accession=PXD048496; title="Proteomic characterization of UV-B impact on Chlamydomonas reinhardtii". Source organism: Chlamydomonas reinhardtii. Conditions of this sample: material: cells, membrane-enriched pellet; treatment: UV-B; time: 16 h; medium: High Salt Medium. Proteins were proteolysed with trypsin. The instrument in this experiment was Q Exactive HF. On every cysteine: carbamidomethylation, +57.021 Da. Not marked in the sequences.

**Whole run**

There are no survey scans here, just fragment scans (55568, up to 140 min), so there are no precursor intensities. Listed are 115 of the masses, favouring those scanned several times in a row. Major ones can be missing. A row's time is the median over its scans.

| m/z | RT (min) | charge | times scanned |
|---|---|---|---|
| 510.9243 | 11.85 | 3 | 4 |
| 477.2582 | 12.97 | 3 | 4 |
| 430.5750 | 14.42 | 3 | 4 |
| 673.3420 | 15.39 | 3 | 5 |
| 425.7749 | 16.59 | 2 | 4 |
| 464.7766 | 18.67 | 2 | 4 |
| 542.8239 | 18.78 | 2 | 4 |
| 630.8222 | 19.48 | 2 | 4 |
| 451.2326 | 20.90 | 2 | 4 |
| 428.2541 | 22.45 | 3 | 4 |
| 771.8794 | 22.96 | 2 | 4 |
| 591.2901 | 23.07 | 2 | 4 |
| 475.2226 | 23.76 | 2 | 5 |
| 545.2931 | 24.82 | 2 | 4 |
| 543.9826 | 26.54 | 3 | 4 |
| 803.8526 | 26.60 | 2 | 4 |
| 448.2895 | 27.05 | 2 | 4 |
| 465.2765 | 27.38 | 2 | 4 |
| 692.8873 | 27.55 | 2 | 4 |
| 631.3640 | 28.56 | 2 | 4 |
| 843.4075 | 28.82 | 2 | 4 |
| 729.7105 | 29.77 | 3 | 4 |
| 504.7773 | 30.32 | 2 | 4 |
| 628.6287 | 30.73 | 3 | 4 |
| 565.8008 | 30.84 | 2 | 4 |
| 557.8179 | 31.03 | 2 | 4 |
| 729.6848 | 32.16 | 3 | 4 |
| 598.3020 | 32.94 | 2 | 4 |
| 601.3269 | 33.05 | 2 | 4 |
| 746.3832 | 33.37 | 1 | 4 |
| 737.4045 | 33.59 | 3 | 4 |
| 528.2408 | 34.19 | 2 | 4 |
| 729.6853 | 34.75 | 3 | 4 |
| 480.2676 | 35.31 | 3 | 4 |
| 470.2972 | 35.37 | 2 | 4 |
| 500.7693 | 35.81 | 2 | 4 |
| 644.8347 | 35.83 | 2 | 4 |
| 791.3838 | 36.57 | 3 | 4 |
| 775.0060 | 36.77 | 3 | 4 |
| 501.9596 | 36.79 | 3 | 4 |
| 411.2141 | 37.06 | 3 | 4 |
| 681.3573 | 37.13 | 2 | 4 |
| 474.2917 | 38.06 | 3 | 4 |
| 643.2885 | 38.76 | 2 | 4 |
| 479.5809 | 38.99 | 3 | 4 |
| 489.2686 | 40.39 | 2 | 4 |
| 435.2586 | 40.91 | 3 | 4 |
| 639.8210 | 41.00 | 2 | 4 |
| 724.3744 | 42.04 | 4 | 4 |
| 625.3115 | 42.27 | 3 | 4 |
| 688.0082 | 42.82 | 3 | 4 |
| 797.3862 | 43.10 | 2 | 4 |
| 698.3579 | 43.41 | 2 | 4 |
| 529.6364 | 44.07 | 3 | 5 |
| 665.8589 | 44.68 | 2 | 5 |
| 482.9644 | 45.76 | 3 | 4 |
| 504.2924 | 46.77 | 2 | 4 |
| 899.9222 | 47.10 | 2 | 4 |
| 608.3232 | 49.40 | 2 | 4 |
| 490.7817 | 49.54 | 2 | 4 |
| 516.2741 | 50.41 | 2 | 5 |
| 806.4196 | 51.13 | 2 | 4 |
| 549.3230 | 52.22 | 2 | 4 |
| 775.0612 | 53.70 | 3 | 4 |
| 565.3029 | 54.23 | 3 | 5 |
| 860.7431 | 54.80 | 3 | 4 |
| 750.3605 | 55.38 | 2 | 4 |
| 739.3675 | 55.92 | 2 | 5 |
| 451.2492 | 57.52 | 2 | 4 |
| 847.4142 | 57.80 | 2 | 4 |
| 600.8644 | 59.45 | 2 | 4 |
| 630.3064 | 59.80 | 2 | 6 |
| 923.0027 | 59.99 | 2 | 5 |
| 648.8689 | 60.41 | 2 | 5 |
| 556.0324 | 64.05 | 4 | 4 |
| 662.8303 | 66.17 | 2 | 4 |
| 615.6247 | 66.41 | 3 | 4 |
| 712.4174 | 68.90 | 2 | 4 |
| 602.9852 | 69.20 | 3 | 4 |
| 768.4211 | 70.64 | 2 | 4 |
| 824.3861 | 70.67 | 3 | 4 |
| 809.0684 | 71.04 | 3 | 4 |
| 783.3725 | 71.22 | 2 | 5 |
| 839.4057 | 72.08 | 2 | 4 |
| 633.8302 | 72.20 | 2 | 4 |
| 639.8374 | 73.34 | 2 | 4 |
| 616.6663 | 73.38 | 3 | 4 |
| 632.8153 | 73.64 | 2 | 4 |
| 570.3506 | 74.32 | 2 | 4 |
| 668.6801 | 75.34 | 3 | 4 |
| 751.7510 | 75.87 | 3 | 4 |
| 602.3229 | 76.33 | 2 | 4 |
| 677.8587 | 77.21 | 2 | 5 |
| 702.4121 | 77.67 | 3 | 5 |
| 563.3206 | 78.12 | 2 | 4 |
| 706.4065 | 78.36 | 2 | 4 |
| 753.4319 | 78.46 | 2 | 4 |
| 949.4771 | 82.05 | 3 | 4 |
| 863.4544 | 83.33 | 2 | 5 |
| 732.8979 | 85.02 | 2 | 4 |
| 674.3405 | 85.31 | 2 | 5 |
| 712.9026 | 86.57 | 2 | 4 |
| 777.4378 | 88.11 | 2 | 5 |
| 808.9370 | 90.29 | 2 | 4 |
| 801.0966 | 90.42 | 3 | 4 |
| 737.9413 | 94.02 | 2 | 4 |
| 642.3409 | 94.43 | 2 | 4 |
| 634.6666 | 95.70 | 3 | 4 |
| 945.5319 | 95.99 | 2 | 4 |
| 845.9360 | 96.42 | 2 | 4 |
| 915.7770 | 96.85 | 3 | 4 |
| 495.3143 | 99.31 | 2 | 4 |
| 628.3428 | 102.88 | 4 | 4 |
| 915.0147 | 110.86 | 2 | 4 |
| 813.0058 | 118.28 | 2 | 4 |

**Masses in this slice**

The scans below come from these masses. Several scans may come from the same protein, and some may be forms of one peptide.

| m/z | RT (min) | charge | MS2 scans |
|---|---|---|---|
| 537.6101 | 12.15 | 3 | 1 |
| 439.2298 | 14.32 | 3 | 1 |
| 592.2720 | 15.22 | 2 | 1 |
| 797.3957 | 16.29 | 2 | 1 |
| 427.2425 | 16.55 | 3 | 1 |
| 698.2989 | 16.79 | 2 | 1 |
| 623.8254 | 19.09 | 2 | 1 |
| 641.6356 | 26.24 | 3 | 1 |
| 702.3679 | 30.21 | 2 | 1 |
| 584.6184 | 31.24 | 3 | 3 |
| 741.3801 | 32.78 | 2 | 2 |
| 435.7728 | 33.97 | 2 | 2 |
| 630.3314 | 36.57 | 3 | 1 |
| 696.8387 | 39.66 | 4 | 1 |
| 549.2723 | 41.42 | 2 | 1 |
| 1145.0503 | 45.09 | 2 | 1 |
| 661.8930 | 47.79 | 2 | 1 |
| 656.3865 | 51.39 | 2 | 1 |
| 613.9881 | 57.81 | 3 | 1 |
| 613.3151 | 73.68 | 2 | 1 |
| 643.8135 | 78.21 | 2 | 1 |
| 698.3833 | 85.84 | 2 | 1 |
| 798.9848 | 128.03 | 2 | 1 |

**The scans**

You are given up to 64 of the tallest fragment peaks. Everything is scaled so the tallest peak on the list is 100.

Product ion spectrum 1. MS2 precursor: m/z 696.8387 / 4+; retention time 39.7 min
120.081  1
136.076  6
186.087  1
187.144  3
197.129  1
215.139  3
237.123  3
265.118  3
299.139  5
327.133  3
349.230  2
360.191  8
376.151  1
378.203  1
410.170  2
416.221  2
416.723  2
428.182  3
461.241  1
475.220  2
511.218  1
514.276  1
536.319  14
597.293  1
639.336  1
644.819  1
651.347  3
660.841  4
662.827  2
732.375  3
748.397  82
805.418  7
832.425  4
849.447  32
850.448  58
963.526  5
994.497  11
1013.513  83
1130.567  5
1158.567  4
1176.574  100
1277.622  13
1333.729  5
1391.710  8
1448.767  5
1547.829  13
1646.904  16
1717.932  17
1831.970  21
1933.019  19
Fragment ions:
y16	1831.970
y17	1933.019
y15	1717.932
y14	1646.904
y13	1547.829
y9+++	360.191
y12	1448.767
y11	1333.729
y8	963.526
y19+++	732.375
b2	186.087
immonium F	120.081
Top hit: ANFEGADM[Oxidation]TNAVVDRVDFTNANLKR
Confidence: 0.90
Competing matches: none close
Protein: Thylakoid lumenal 17.4 kDa protein, chloroplastic (CHLRE_09g404000v5, A0A2K3DCL9)
Another precursor seems to contribute: LTYYTPDYVVR/2 at m/z 695.36, with b2 215.139, b3 378.203, y4 536.319, y5 651.347, y6 748.397, y7 849.447

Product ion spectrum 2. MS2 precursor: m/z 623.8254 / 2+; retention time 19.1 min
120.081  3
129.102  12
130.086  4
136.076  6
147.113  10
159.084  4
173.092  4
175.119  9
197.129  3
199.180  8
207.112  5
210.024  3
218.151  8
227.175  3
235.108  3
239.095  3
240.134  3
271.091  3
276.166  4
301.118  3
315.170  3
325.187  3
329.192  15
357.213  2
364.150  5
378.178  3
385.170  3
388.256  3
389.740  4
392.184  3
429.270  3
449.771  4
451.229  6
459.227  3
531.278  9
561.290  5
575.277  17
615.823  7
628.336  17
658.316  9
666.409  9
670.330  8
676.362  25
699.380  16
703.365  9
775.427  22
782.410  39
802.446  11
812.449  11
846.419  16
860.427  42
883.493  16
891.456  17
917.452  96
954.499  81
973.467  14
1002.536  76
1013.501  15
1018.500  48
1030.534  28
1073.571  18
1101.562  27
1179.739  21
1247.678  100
Fragment ions:
y5	628.336
y6	699.380
y8	883.493
y7	812.449
y1	175.119
immonium Y	136.076
a2	207.112
b3	364.150
b2	235.108
Top hit: AYEALAPQVER
Confidence: 0.90
Competing matches: none close
Protein: CBM20 domain-containing protein (CHLRE_09g394473v5, A8J0B1)

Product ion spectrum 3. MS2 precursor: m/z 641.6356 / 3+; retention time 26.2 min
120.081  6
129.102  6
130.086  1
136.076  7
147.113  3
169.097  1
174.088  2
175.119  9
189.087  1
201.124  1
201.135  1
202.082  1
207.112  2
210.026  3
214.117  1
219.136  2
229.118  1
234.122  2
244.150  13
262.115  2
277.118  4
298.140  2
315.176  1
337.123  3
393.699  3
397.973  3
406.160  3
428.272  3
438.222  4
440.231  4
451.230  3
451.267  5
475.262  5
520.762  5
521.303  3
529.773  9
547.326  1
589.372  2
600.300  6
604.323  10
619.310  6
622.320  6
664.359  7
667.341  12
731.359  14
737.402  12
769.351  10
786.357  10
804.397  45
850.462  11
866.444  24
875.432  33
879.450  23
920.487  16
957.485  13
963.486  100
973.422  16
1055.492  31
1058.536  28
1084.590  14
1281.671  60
Fragment ions:
y8	963.486
y7	866.444
y6	737.402
y1	175.119
immonium Y	136.076
y4	475.262
Top hit: GAQDDMDKVPEVYSNVR
Confidence: 0.90
Competing matches: none close
Protein: FAD-binding domain-containing protein (CHLRE_11g468350v5, A0A2K3D846)

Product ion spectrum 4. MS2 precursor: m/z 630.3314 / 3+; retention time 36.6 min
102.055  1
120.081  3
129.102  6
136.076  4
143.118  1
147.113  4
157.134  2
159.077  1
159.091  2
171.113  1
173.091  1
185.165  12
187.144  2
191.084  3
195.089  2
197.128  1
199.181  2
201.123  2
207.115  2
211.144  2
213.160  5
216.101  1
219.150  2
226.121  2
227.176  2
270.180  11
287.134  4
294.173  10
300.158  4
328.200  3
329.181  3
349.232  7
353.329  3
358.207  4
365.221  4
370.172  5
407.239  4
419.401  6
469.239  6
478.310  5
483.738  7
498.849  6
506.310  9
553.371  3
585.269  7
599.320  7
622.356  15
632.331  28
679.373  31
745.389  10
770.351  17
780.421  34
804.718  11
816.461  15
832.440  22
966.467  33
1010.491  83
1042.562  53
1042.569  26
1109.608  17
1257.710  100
Fragment ions:
b9	1010.491
y8	780.421
y7	679.373
y6	622.356
a2	185.165
int. LVG	270.180
b5	506.310
y1-H2O	129.102
b2	213.160
a5	478.310
int. GGTA	287.134
int. LVGH	407.239
immonium Y	136.076
y1	147.113
immonium F	120.081
int. GTAV	329.181
y3++	197.128
immonium E	102.055
Top hit: VLVGHPDYEVTGGTAVFK
Confidence: 0.90
Competing matches: none close
Protein: Uncharacterized protein (CHLRE_07g339700v5, A8ITJ3)

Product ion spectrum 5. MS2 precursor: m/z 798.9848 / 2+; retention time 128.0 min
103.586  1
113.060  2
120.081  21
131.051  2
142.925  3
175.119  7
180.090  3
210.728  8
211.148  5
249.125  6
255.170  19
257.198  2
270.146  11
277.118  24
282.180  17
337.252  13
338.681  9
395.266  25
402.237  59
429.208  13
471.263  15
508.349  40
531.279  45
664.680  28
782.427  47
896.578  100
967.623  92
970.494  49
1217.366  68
Fragment ions:
y8	896.578
y9	967.623
b3	402.237
b4	531.279
int. PLALL	508.349
int. PLAL	395.266
int. FE	277.118
immonium F	120.081
b2	255.170
int. APL	282.180
Top hit: [Formyl]-ILFEVAPLALLIEK
Confidence: 0.40
Competing matches: something else [0.60]
Protein: Sedoheptulose-1,7-bisphosphatase, chloroplastic (CSBP, P46284), if the peptide is right

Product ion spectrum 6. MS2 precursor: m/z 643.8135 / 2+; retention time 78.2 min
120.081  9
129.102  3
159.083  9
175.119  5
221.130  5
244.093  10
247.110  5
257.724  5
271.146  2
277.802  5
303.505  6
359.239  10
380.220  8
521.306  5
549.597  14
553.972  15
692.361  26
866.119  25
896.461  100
Fragment ions:
y8	896.461
y6	692.361
b3	244.093
y3	359.239
immonium F	120.081
y1	175.119
Top hit: DAGFGFAFDAIR
Confidence: 0.90
Competing matches: none close
Protein: Flavodoxin-like domain-containing protein (CHLRE_12g531900v5, A0A2K3D4W9)

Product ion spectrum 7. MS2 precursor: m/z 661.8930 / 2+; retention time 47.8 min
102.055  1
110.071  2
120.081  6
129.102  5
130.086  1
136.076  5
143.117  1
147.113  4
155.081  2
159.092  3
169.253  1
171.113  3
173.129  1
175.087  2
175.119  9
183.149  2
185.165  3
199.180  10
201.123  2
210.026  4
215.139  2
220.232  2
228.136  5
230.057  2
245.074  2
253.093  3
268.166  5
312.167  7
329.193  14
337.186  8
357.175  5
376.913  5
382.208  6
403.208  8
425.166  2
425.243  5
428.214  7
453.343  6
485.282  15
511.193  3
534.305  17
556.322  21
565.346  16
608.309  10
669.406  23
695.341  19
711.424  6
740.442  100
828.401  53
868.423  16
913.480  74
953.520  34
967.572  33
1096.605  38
Fragment ions:
y8	740.442
y11	1096.605
y10	967.572
y7	669.406
y6	556.322
y5	485.282
y3	329.193
a2	199.180
y1	175.119
y3-NH3	312.167
int. ENIA	428.214
int. IEN	357.175
int. NI	228.136
int. PG	155.081
immonium E	102.055
Top hit: LIENIALAGVPGR
Confidence: 0.99
Competing matches: none close
Protein: NADH:ubiquinone reductase (non-electrogenic) (CHLRE_16g691552v5, A0A2K3CWA6)

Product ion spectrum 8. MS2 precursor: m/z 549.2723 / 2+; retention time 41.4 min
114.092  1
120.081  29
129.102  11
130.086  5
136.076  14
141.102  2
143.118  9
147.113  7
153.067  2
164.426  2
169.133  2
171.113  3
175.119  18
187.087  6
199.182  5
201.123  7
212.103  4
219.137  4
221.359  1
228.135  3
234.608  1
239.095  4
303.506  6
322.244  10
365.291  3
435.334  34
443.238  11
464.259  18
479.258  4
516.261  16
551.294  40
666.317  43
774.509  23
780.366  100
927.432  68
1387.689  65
Fragment ions:
y7	780.366
y8	927.432
y6	666.317
y5	551.294
immonium F	120.081
y4	464.259
y1	175.119
a2	143.118
b2	171.113
Top hit: GLFNDSAFAR
Confidence: 0.99
Competing matches: none close
Protein: D-3-phosphoglycerate dehydrogenase (CHLRE_07g344600v5, A0A2K3DKT2)

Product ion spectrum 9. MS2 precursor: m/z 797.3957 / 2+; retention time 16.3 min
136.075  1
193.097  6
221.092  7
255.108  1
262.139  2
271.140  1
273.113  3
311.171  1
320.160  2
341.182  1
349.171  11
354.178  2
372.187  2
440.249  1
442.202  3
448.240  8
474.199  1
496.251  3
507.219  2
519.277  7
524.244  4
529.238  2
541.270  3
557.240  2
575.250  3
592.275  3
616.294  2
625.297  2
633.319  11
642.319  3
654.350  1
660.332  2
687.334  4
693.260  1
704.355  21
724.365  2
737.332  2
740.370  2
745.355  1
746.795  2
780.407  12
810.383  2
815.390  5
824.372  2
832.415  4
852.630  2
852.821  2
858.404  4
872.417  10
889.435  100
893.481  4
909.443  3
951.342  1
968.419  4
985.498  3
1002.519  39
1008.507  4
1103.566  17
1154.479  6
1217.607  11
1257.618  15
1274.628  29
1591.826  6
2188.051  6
Fragment ions:
y9	889.435
y10	1002.519
y13	1274.628
y7	704.355
y11	1103.566
y12	1217.607
y3	349.171
y6	633.319
b9-H2O	872.417
y4	448.240
y5	519.277
b2	221.092
a2	193.097
y8-NH3	815.390
y8	832.415
y10-NH3	985.498
b6-NH3	575.250
b6	592.275
y6-NH3	616.294
b3	320.160
int. VGNT	372.187
y2	262.139
immonium Y	136.075
int. VGN	271.140
b8-NH3	745.355
b5-NH3	474.199
Top hit: GYVGNTIGQANAVSDK
Confidence: 0.99
Competing matches: none close
Protein: Thylakoid lumenal 17.4 kDa protein, chloroplastic (CHLRE_09g404000v5, A0A2K3DCL9)

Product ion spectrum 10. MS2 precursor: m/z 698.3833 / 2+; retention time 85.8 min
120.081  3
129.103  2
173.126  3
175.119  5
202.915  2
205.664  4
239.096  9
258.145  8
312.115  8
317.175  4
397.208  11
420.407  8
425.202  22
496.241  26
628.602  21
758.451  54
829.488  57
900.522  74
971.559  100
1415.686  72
Fragment ions:
y10	971.559
y9	900.522
y8	829.488
y7	758.451
b5	496.241
b4	425.202
a4	397.208
b3	312.115
y1	175.119
Top hit: [Gln->pyro-Glu]-QAELAAASLQALAR
Confidence: 0.90
Competing matches: none close
Protein: FAD/NAD(P)-binding domain-containing protein (CHLRE_12g555803v5, A0A2K3D749)

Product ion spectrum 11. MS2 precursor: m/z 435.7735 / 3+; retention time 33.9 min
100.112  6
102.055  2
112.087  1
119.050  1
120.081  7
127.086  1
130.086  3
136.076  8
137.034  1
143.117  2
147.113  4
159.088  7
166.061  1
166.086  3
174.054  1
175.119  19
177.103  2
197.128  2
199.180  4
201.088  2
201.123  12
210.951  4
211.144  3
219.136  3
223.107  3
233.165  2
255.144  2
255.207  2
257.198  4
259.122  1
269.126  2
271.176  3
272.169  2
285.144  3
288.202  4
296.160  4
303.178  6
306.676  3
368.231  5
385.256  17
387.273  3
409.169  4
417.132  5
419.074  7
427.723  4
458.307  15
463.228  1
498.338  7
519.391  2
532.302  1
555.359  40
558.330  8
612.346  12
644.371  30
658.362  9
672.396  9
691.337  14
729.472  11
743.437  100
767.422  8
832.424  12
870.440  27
Fragment ions: none
Top hit: not identified

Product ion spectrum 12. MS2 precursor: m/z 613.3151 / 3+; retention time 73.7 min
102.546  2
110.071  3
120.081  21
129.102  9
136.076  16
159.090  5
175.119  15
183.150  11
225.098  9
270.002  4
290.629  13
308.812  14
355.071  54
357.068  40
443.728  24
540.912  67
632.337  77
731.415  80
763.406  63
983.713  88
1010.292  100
Fragment ions: none
Top hit: unidentified

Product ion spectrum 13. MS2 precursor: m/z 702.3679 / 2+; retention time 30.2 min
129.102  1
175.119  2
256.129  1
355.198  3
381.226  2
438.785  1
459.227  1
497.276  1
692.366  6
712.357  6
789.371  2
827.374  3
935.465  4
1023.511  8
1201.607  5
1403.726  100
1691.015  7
Fragment ions:
p	1403.726
y9	1023.511
b6	692.366
y6	712.357
b9-H2O	935.465
y7	827.374
y1	175.119
b3	381.226
Top hit: [Gln->pyro-Glu]-QLRPVDSSSLYR
Confidence: 0.90
Competing matches: none close
Protein: FAD-binding domain-containing protein (CHLRE_11g468350v5, A0A2K3D846)

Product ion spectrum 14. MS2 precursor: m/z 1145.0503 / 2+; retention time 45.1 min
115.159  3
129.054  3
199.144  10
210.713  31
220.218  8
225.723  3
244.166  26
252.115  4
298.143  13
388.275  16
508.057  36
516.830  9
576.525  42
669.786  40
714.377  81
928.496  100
Fragment ions:
y9	928.496
y7	714.377
y2	244.166
b2	199.144
Top hit: VVDTTNDASSGAGWTIGENGLPK
Confidence: 0.60
Competing matches: something else [0.40]
Protein: Uncharacterized protein (CHLRE_13g573400v5, A8HSV0), if the peptide is right

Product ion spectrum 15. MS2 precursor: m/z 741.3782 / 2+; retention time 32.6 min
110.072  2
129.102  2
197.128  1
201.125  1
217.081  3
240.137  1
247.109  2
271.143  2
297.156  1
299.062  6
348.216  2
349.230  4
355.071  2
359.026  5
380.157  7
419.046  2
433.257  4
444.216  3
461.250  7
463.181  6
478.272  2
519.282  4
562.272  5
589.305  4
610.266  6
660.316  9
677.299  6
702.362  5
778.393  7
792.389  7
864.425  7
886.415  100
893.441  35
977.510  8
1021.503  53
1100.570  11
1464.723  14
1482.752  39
Fragment ions:
y9	1021.503
y8	893.441
y7	792.389
b4	461.250
b5	589.305
y5	519.282
b4-NH3	444.216
int. LVHQ	478.272
immonium H	110.072
a2	197.128
Top hit: [Gln->pyro-Glu]-QLVHQTSWGVSTR
Confidence: 0.90
Competing matches: none close
Protein: proline--tRNA ligase (CHLRE_09g406200v5, A0A2K3DFA0)

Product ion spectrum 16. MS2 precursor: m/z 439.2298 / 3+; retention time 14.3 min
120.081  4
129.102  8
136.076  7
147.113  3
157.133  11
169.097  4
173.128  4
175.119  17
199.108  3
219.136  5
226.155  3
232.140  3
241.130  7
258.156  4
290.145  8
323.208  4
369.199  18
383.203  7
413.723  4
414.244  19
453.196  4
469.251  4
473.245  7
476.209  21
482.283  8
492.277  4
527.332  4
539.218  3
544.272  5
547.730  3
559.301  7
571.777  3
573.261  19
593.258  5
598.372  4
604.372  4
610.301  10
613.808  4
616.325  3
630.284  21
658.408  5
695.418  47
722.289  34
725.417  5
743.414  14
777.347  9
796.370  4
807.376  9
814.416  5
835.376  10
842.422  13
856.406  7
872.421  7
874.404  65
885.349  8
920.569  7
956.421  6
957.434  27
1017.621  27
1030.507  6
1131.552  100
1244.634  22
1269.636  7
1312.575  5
Fragment ions:
y10	1131.552
y8	874.404
y11	1244.634
y4	476.209
y6	630.284
y5	573.261
y1	175.119
b7	743.414
a2	157.133
y7	777.347
y2	290.145
y9	1030.507
int. TR	258.156
immonium F	120.081
Top hit: ALTRPFGPGEDR
Confidence: 0.99
Competing matches: none close
Protein: Flavodoxin-like domain-containing protein (CHLRE_12g531900v5, A0A2K3D4W9)
Another precursor seems to contribute: FRECELIHGR/3 at m/z 439.56, with y2 232.140, y3 369.199, y4 482.283, b5 722.289, b6 835.376

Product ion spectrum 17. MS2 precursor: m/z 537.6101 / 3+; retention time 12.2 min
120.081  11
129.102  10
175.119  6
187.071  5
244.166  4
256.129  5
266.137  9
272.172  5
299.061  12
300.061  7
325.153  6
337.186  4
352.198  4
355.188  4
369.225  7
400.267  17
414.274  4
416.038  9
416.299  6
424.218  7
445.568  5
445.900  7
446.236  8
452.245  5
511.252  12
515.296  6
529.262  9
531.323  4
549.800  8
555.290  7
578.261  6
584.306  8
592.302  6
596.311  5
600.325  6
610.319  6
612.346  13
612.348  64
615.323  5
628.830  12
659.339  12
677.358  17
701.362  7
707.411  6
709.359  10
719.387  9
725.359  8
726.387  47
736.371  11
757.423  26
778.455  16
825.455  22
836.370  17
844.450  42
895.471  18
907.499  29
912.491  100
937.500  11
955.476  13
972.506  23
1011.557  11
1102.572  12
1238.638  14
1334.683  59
Fragment ions:
y8	912.491
y6	726.387
y7	825.455
y8-NH3	895.471
y3	400.267
y13++	677.358
y12-H2O	1238.638
y5	612.346
y12++	628.830
y9	1011.557
y6-NH3	709.359
int. PGTSVS	529.262
y10++	549.800
y1	175.119
y11++	600.325
y4	515.296
y2	272.172
b2	187.071
int. PGT	256.129
y6-NH3++	355.188
Top hit: EGAPGTSVSVNPDKPR
Confidence: 0.99
Competing matches: none close
Protein: Selenoprotein H (CHLRE_02g120301v5, A0A2K3E3M3)
Another precursor seems to contribute: AAAGGGGAGHEAAVPAPPR/3 at m/z 538.61, with y3 369.225, y8 778.455, b11 836.370, y9 907.499

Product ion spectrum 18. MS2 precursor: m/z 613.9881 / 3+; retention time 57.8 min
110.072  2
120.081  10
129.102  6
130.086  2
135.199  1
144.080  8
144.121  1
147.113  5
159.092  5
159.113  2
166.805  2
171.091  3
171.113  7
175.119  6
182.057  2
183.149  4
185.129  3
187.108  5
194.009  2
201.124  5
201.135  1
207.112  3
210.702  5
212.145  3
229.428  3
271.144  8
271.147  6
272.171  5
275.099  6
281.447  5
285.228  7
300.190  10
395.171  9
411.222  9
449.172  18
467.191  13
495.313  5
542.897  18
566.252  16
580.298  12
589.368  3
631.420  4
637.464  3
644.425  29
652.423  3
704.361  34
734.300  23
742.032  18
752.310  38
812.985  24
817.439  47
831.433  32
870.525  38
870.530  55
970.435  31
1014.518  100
Fragment ions:
y8	870.530
b7	752.310
b9	970.435
y6	644.425
b7-H2O	734.300
b4-H2O	449.172
b5	566.252
b4	467.191
immonium F	120.081
int. APEL	411.222
y1-H2O	129.102
y1	147.113
immonium H	110.072
y1-NH3	130.086
Top hit: EAEHVEGFAPELALVTK
Confidence: 0.90
Competing matches: none close
Protein: proline--tRNA ligase (CHLRE_09g406200v5, A0A2K3DFA0)

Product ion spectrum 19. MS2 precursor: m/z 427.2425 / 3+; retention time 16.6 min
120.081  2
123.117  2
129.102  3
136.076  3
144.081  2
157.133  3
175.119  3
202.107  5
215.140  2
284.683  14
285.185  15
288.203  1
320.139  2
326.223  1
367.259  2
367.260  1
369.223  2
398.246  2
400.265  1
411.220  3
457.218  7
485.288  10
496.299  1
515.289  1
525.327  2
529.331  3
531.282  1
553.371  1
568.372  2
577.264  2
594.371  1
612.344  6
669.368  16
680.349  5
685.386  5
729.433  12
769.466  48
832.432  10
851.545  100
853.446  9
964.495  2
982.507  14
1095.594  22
Fragment ions:
y10	1095.594
y9	982.507
y6-NH3	680.349
y1	175.119
a2	157.133
y4	525.327
y3	369.223
y9-H2O	964.495
Top hit: ALLEGVGDRPPR
Confidence: 0.75
Competing matches: something else [0.25]
Protein: Lon N-terminal domain-containing protein (CHLRE_17g717000v5, A0A2K3CQ11), if the peptide is right

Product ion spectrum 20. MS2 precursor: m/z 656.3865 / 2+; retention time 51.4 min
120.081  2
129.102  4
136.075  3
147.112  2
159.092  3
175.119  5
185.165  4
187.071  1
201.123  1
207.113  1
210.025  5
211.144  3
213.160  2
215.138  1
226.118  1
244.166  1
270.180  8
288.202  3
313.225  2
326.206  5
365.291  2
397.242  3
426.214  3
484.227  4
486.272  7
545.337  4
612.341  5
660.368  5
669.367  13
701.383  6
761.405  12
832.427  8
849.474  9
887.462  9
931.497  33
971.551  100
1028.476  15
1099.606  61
Fragment ions:
y9	971.551
y11	1099.606
y7	761.405
b3	270.180
y9++	486.272
y6	660.368
y1	175.119
a2	185.165
y5	545.337
int. PL	211.144
b2	213.160
int. GAP	226.118
int. LT	215.138
int. LS	201.123
Top hit: LVGAPLTDLSAVR
Confidence: 0.99
Competing matches: none close
Protein: Protein kinase domain-containing protein (CHLRE_09g407801v5, A0A2K3DFD9)

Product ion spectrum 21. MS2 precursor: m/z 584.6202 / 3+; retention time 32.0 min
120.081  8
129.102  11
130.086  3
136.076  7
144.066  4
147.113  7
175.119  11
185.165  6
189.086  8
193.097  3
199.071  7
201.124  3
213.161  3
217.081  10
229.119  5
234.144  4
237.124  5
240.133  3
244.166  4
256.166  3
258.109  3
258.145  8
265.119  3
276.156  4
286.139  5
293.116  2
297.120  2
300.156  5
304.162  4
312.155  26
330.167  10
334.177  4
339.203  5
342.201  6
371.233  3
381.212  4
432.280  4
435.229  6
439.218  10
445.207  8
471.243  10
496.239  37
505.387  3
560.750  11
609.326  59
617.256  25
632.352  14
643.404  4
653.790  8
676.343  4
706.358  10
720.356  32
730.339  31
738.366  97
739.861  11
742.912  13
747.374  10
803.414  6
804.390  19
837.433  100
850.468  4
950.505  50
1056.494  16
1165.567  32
Fragment ions:
b6	730.339
b5	617.256
b9-CH4SO	1056.494
y6	632.352
b9++	560.750
y1-H2O	129.102
y7	747.374
y1	147.113
y2	234.144
y1-NH3	130.086
Top hit: [Formyl]-SSREELM[Oxidation]KDIGDLSK
Confidence: 0.30
Competing matches: something else [0.70]
Protein: Cyanobacterial aminoacyl-tRNA synthetase CAAD domain-containing protein (CHLRE_05g233950v5, A0A2K3DRS1), if the peptide is right

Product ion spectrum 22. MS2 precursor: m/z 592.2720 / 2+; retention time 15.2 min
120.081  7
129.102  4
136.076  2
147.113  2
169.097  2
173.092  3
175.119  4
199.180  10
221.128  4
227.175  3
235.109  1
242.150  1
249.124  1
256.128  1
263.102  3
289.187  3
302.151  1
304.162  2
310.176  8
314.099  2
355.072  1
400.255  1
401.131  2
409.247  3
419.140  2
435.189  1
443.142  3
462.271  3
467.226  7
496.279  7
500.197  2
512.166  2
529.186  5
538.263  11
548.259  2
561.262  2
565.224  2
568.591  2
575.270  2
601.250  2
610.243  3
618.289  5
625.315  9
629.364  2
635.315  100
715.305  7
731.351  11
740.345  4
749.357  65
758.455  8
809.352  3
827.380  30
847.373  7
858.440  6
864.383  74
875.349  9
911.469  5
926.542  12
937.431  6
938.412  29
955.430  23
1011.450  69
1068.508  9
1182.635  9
Fragment ions:
y5	635.315
y7	864.383
y8	1011.450
y6	749.357
y4	538.263
y6-H2O	731.351
y3	467.226
immonium F	120.081
y5-NH3	618.289
y1	175.119
int. TF-CO	221.128
int. FD	263.102
b2	173.092
y2	304.162
int. PA	169.097
immonium Y	136.076
int. TF	249.124
b3-H2O	302.151
int. AY	235.109
b4	435.189
Top hit: ATFDNPAYER
Confidence: 0.99
Competing matches: none close
Protein: Sedoheptulose-1,7-bisphosphatase, chloroplastic (CSBP, P46284)
Another precursor seems to contribute: LLQSDESVYK/2 at m/z 591.31, with y1 147.113, b2 227.175, y2 310.176, y3 409.247, y4 496.279, y5 625.315, y6 740.345, y7 827.380

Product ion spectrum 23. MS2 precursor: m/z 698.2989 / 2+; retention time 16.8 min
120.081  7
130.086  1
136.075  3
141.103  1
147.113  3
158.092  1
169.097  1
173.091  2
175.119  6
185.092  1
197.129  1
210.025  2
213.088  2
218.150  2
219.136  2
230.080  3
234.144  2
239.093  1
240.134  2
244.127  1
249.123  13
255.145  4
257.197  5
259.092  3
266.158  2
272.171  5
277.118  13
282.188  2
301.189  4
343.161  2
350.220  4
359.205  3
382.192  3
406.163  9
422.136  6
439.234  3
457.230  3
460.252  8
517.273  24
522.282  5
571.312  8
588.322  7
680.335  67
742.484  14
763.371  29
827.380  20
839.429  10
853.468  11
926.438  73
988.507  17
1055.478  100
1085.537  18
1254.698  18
Fragment ions:
y9-CH4SO	1055.478
y8-CH4SO	926.438
y6	680.335
y7-CH4SO	763.371
y5	517.273
y7	827.380
b2	277.118
a2	249.123
b3	406.163
y4	460.252
immonium F	120.081
y1	175.119
y2	272.171
y2-NH3	255.145
y3	359.205
immonium Y	136.075
int. GTSP	343.161
y1-NH3	158.092
Top hit: FEEYM[Oxidation]YGTSPR
Confidence: 0.99
Competing matches: none close
Protein: Sedoheptulose-1,7-bisphosphatase, chloroplastic (CSBP, P46284)

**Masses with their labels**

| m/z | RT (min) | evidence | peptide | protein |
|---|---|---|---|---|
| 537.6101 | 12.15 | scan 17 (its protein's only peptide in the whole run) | EGAPGTSVSVNPDKPR | Selenoprotein H (A0A2K3E3M3) (rests on one peptide) |
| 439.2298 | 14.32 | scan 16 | ALTRPFGPGEDR | Flavodoxin-like domain-containing protein (A0A2K3D4W9) |
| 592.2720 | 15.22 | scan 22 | ATFDNPAYER | CSBP |
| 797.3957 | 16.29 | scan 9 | GYVGNTIGQANAVSDK | Thylakoid lumenal 17.4 kDa protein, chloroplastic (A0A2K3DCL9) |
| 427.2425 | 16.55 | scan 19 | ALLEGVGDRPPR (uncertain) | Lon N-terminal domain-containing protein (A0A2K3CQ11), if the peptide is right |
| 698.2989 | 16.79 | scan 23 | FEEYM[Oxidation]YGTSPR | CSBP |
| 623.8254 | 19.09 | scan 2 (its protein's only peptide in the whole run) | AYEALAPQVER | CBM20 domain-containing protein (A8J0B1) (rests on one peptide) |
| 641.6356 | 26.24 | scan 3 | GAQDDMDKVPEVYSNVR | FAD-binding domain-containing protein (A0A2K3D846) |
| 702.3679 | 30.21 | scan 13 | [Gln->pyro-Glu]-QLRPVDSSSLYR | FAD-binding domain-containing protein (A0A2K3D846) |
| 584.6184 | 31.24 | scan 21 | [Formyl]-SSREELM[Oxidation]KDIGDLSK (only a guess) | Cyanobacterial aminoacyl-tRNA synthetase CAAD domain-containing protein (A0A2K3DRS1), if the peptide is right |
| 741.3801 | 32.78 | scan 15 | [Gln->pyro-Glu]-QLVHQTSWGVSTR | proline--tRNA ligase (A0A2K3DFA0) |
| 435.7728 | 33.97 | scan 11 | not assigned | - |
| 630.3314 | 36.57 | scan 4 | VLVGHPDYEVTGGTAVFK | Uncharacterized protein (A8ITJ3) |
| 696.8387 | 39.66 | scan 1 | ANFEGADM[Oxidation]TNAVVDRVDFTNANLKR | Thylakoid lumenal 17.4 kDa protein, chloroplastic (A0A2K3DCL9) |
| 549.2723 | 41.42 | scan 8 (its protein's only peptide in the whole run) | GLFNDSAFAR | D-3-phosphoglycerate dehydrogenase (A0A2K3DKT2) (rests on one peptide) |
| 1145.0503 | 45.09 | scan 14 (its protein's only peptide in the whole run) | VVDTTNDASSGAGWTIGENGLPK (uncertain) | Uncharacterized protein (A8HSV0), if the peptide is right (rests on one peptide) |
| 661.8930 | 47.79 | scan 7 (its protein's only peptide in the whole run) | LIENIALAGVPGR | NADH:ubiquinone reductase (non-electrogenic) (A0A2K3CWA6) (rests on one peptide) |
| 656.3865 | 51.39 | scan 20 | LVGAPLTDLSAVR | Protein kinase domain-containing protein (A0A2K3DFD9) |
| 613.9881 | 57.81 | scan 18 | EAEHVEGFAPELALVTK | proline--tRNA ligase (A0A2K3DFA0) |
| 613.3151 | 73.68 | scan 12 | not assigned | - |
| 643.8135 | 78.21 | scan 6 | DAGFGFAFDAIR | Flavodoxin-like domain-containing protein (A0A2K3D4W9) |
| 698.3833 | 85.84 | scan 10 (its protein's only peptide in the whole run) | [Gln->pyro-Glu]-QAELAAASLQALAR | FAD/NAD(P)-binding domain-containing protein (A0A2K3D749) (rests on one peptide) |
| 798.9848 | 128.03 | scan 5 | [Formyl]-ILFEVAPLALLIEK (only a guess) | CSBP, if the peptide is right |

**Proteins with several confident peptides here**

- Scans 1 and 9: 2 peptides of Thylakoid lumenal 17.4 kDa protein, chloroplastic (CHLRE_09g404000v5, A0A2K3DCL9). These scans cover residues 72-87 and 134-158 of its 215 residues.
- Scans 3 and 13: 2 peptides of FAD-binding domain-containing protein (CHLRE_11g468350v5, A0A2K3D846). These scans cover residues 187-198 and 483-499 of its 613 residues.
- Scans 6 and 16: 2 peptides of Flavodoxin-like domain-containing protein (CHLRE_12g531900v5, A0A2K3D4W9). These scans cover residues 510-521 and 644-655 of its 722 residues.
- Scans 15 and 18: 2 peptides of proline--tRNA ligase (CHLRE_09g406200v5, A0A2K3DFA0). These scans cover residues 158-174 and 330-342 of its 561 residues.
- Scans 22 and 23: 2 peptides of Sedoheptulose-1,7-bisphosphatase, chloroplastic (CSBP, P46284). These scans cover residues 264-273 and 372-382 of its 389 residues. Scan 5 may belong here too.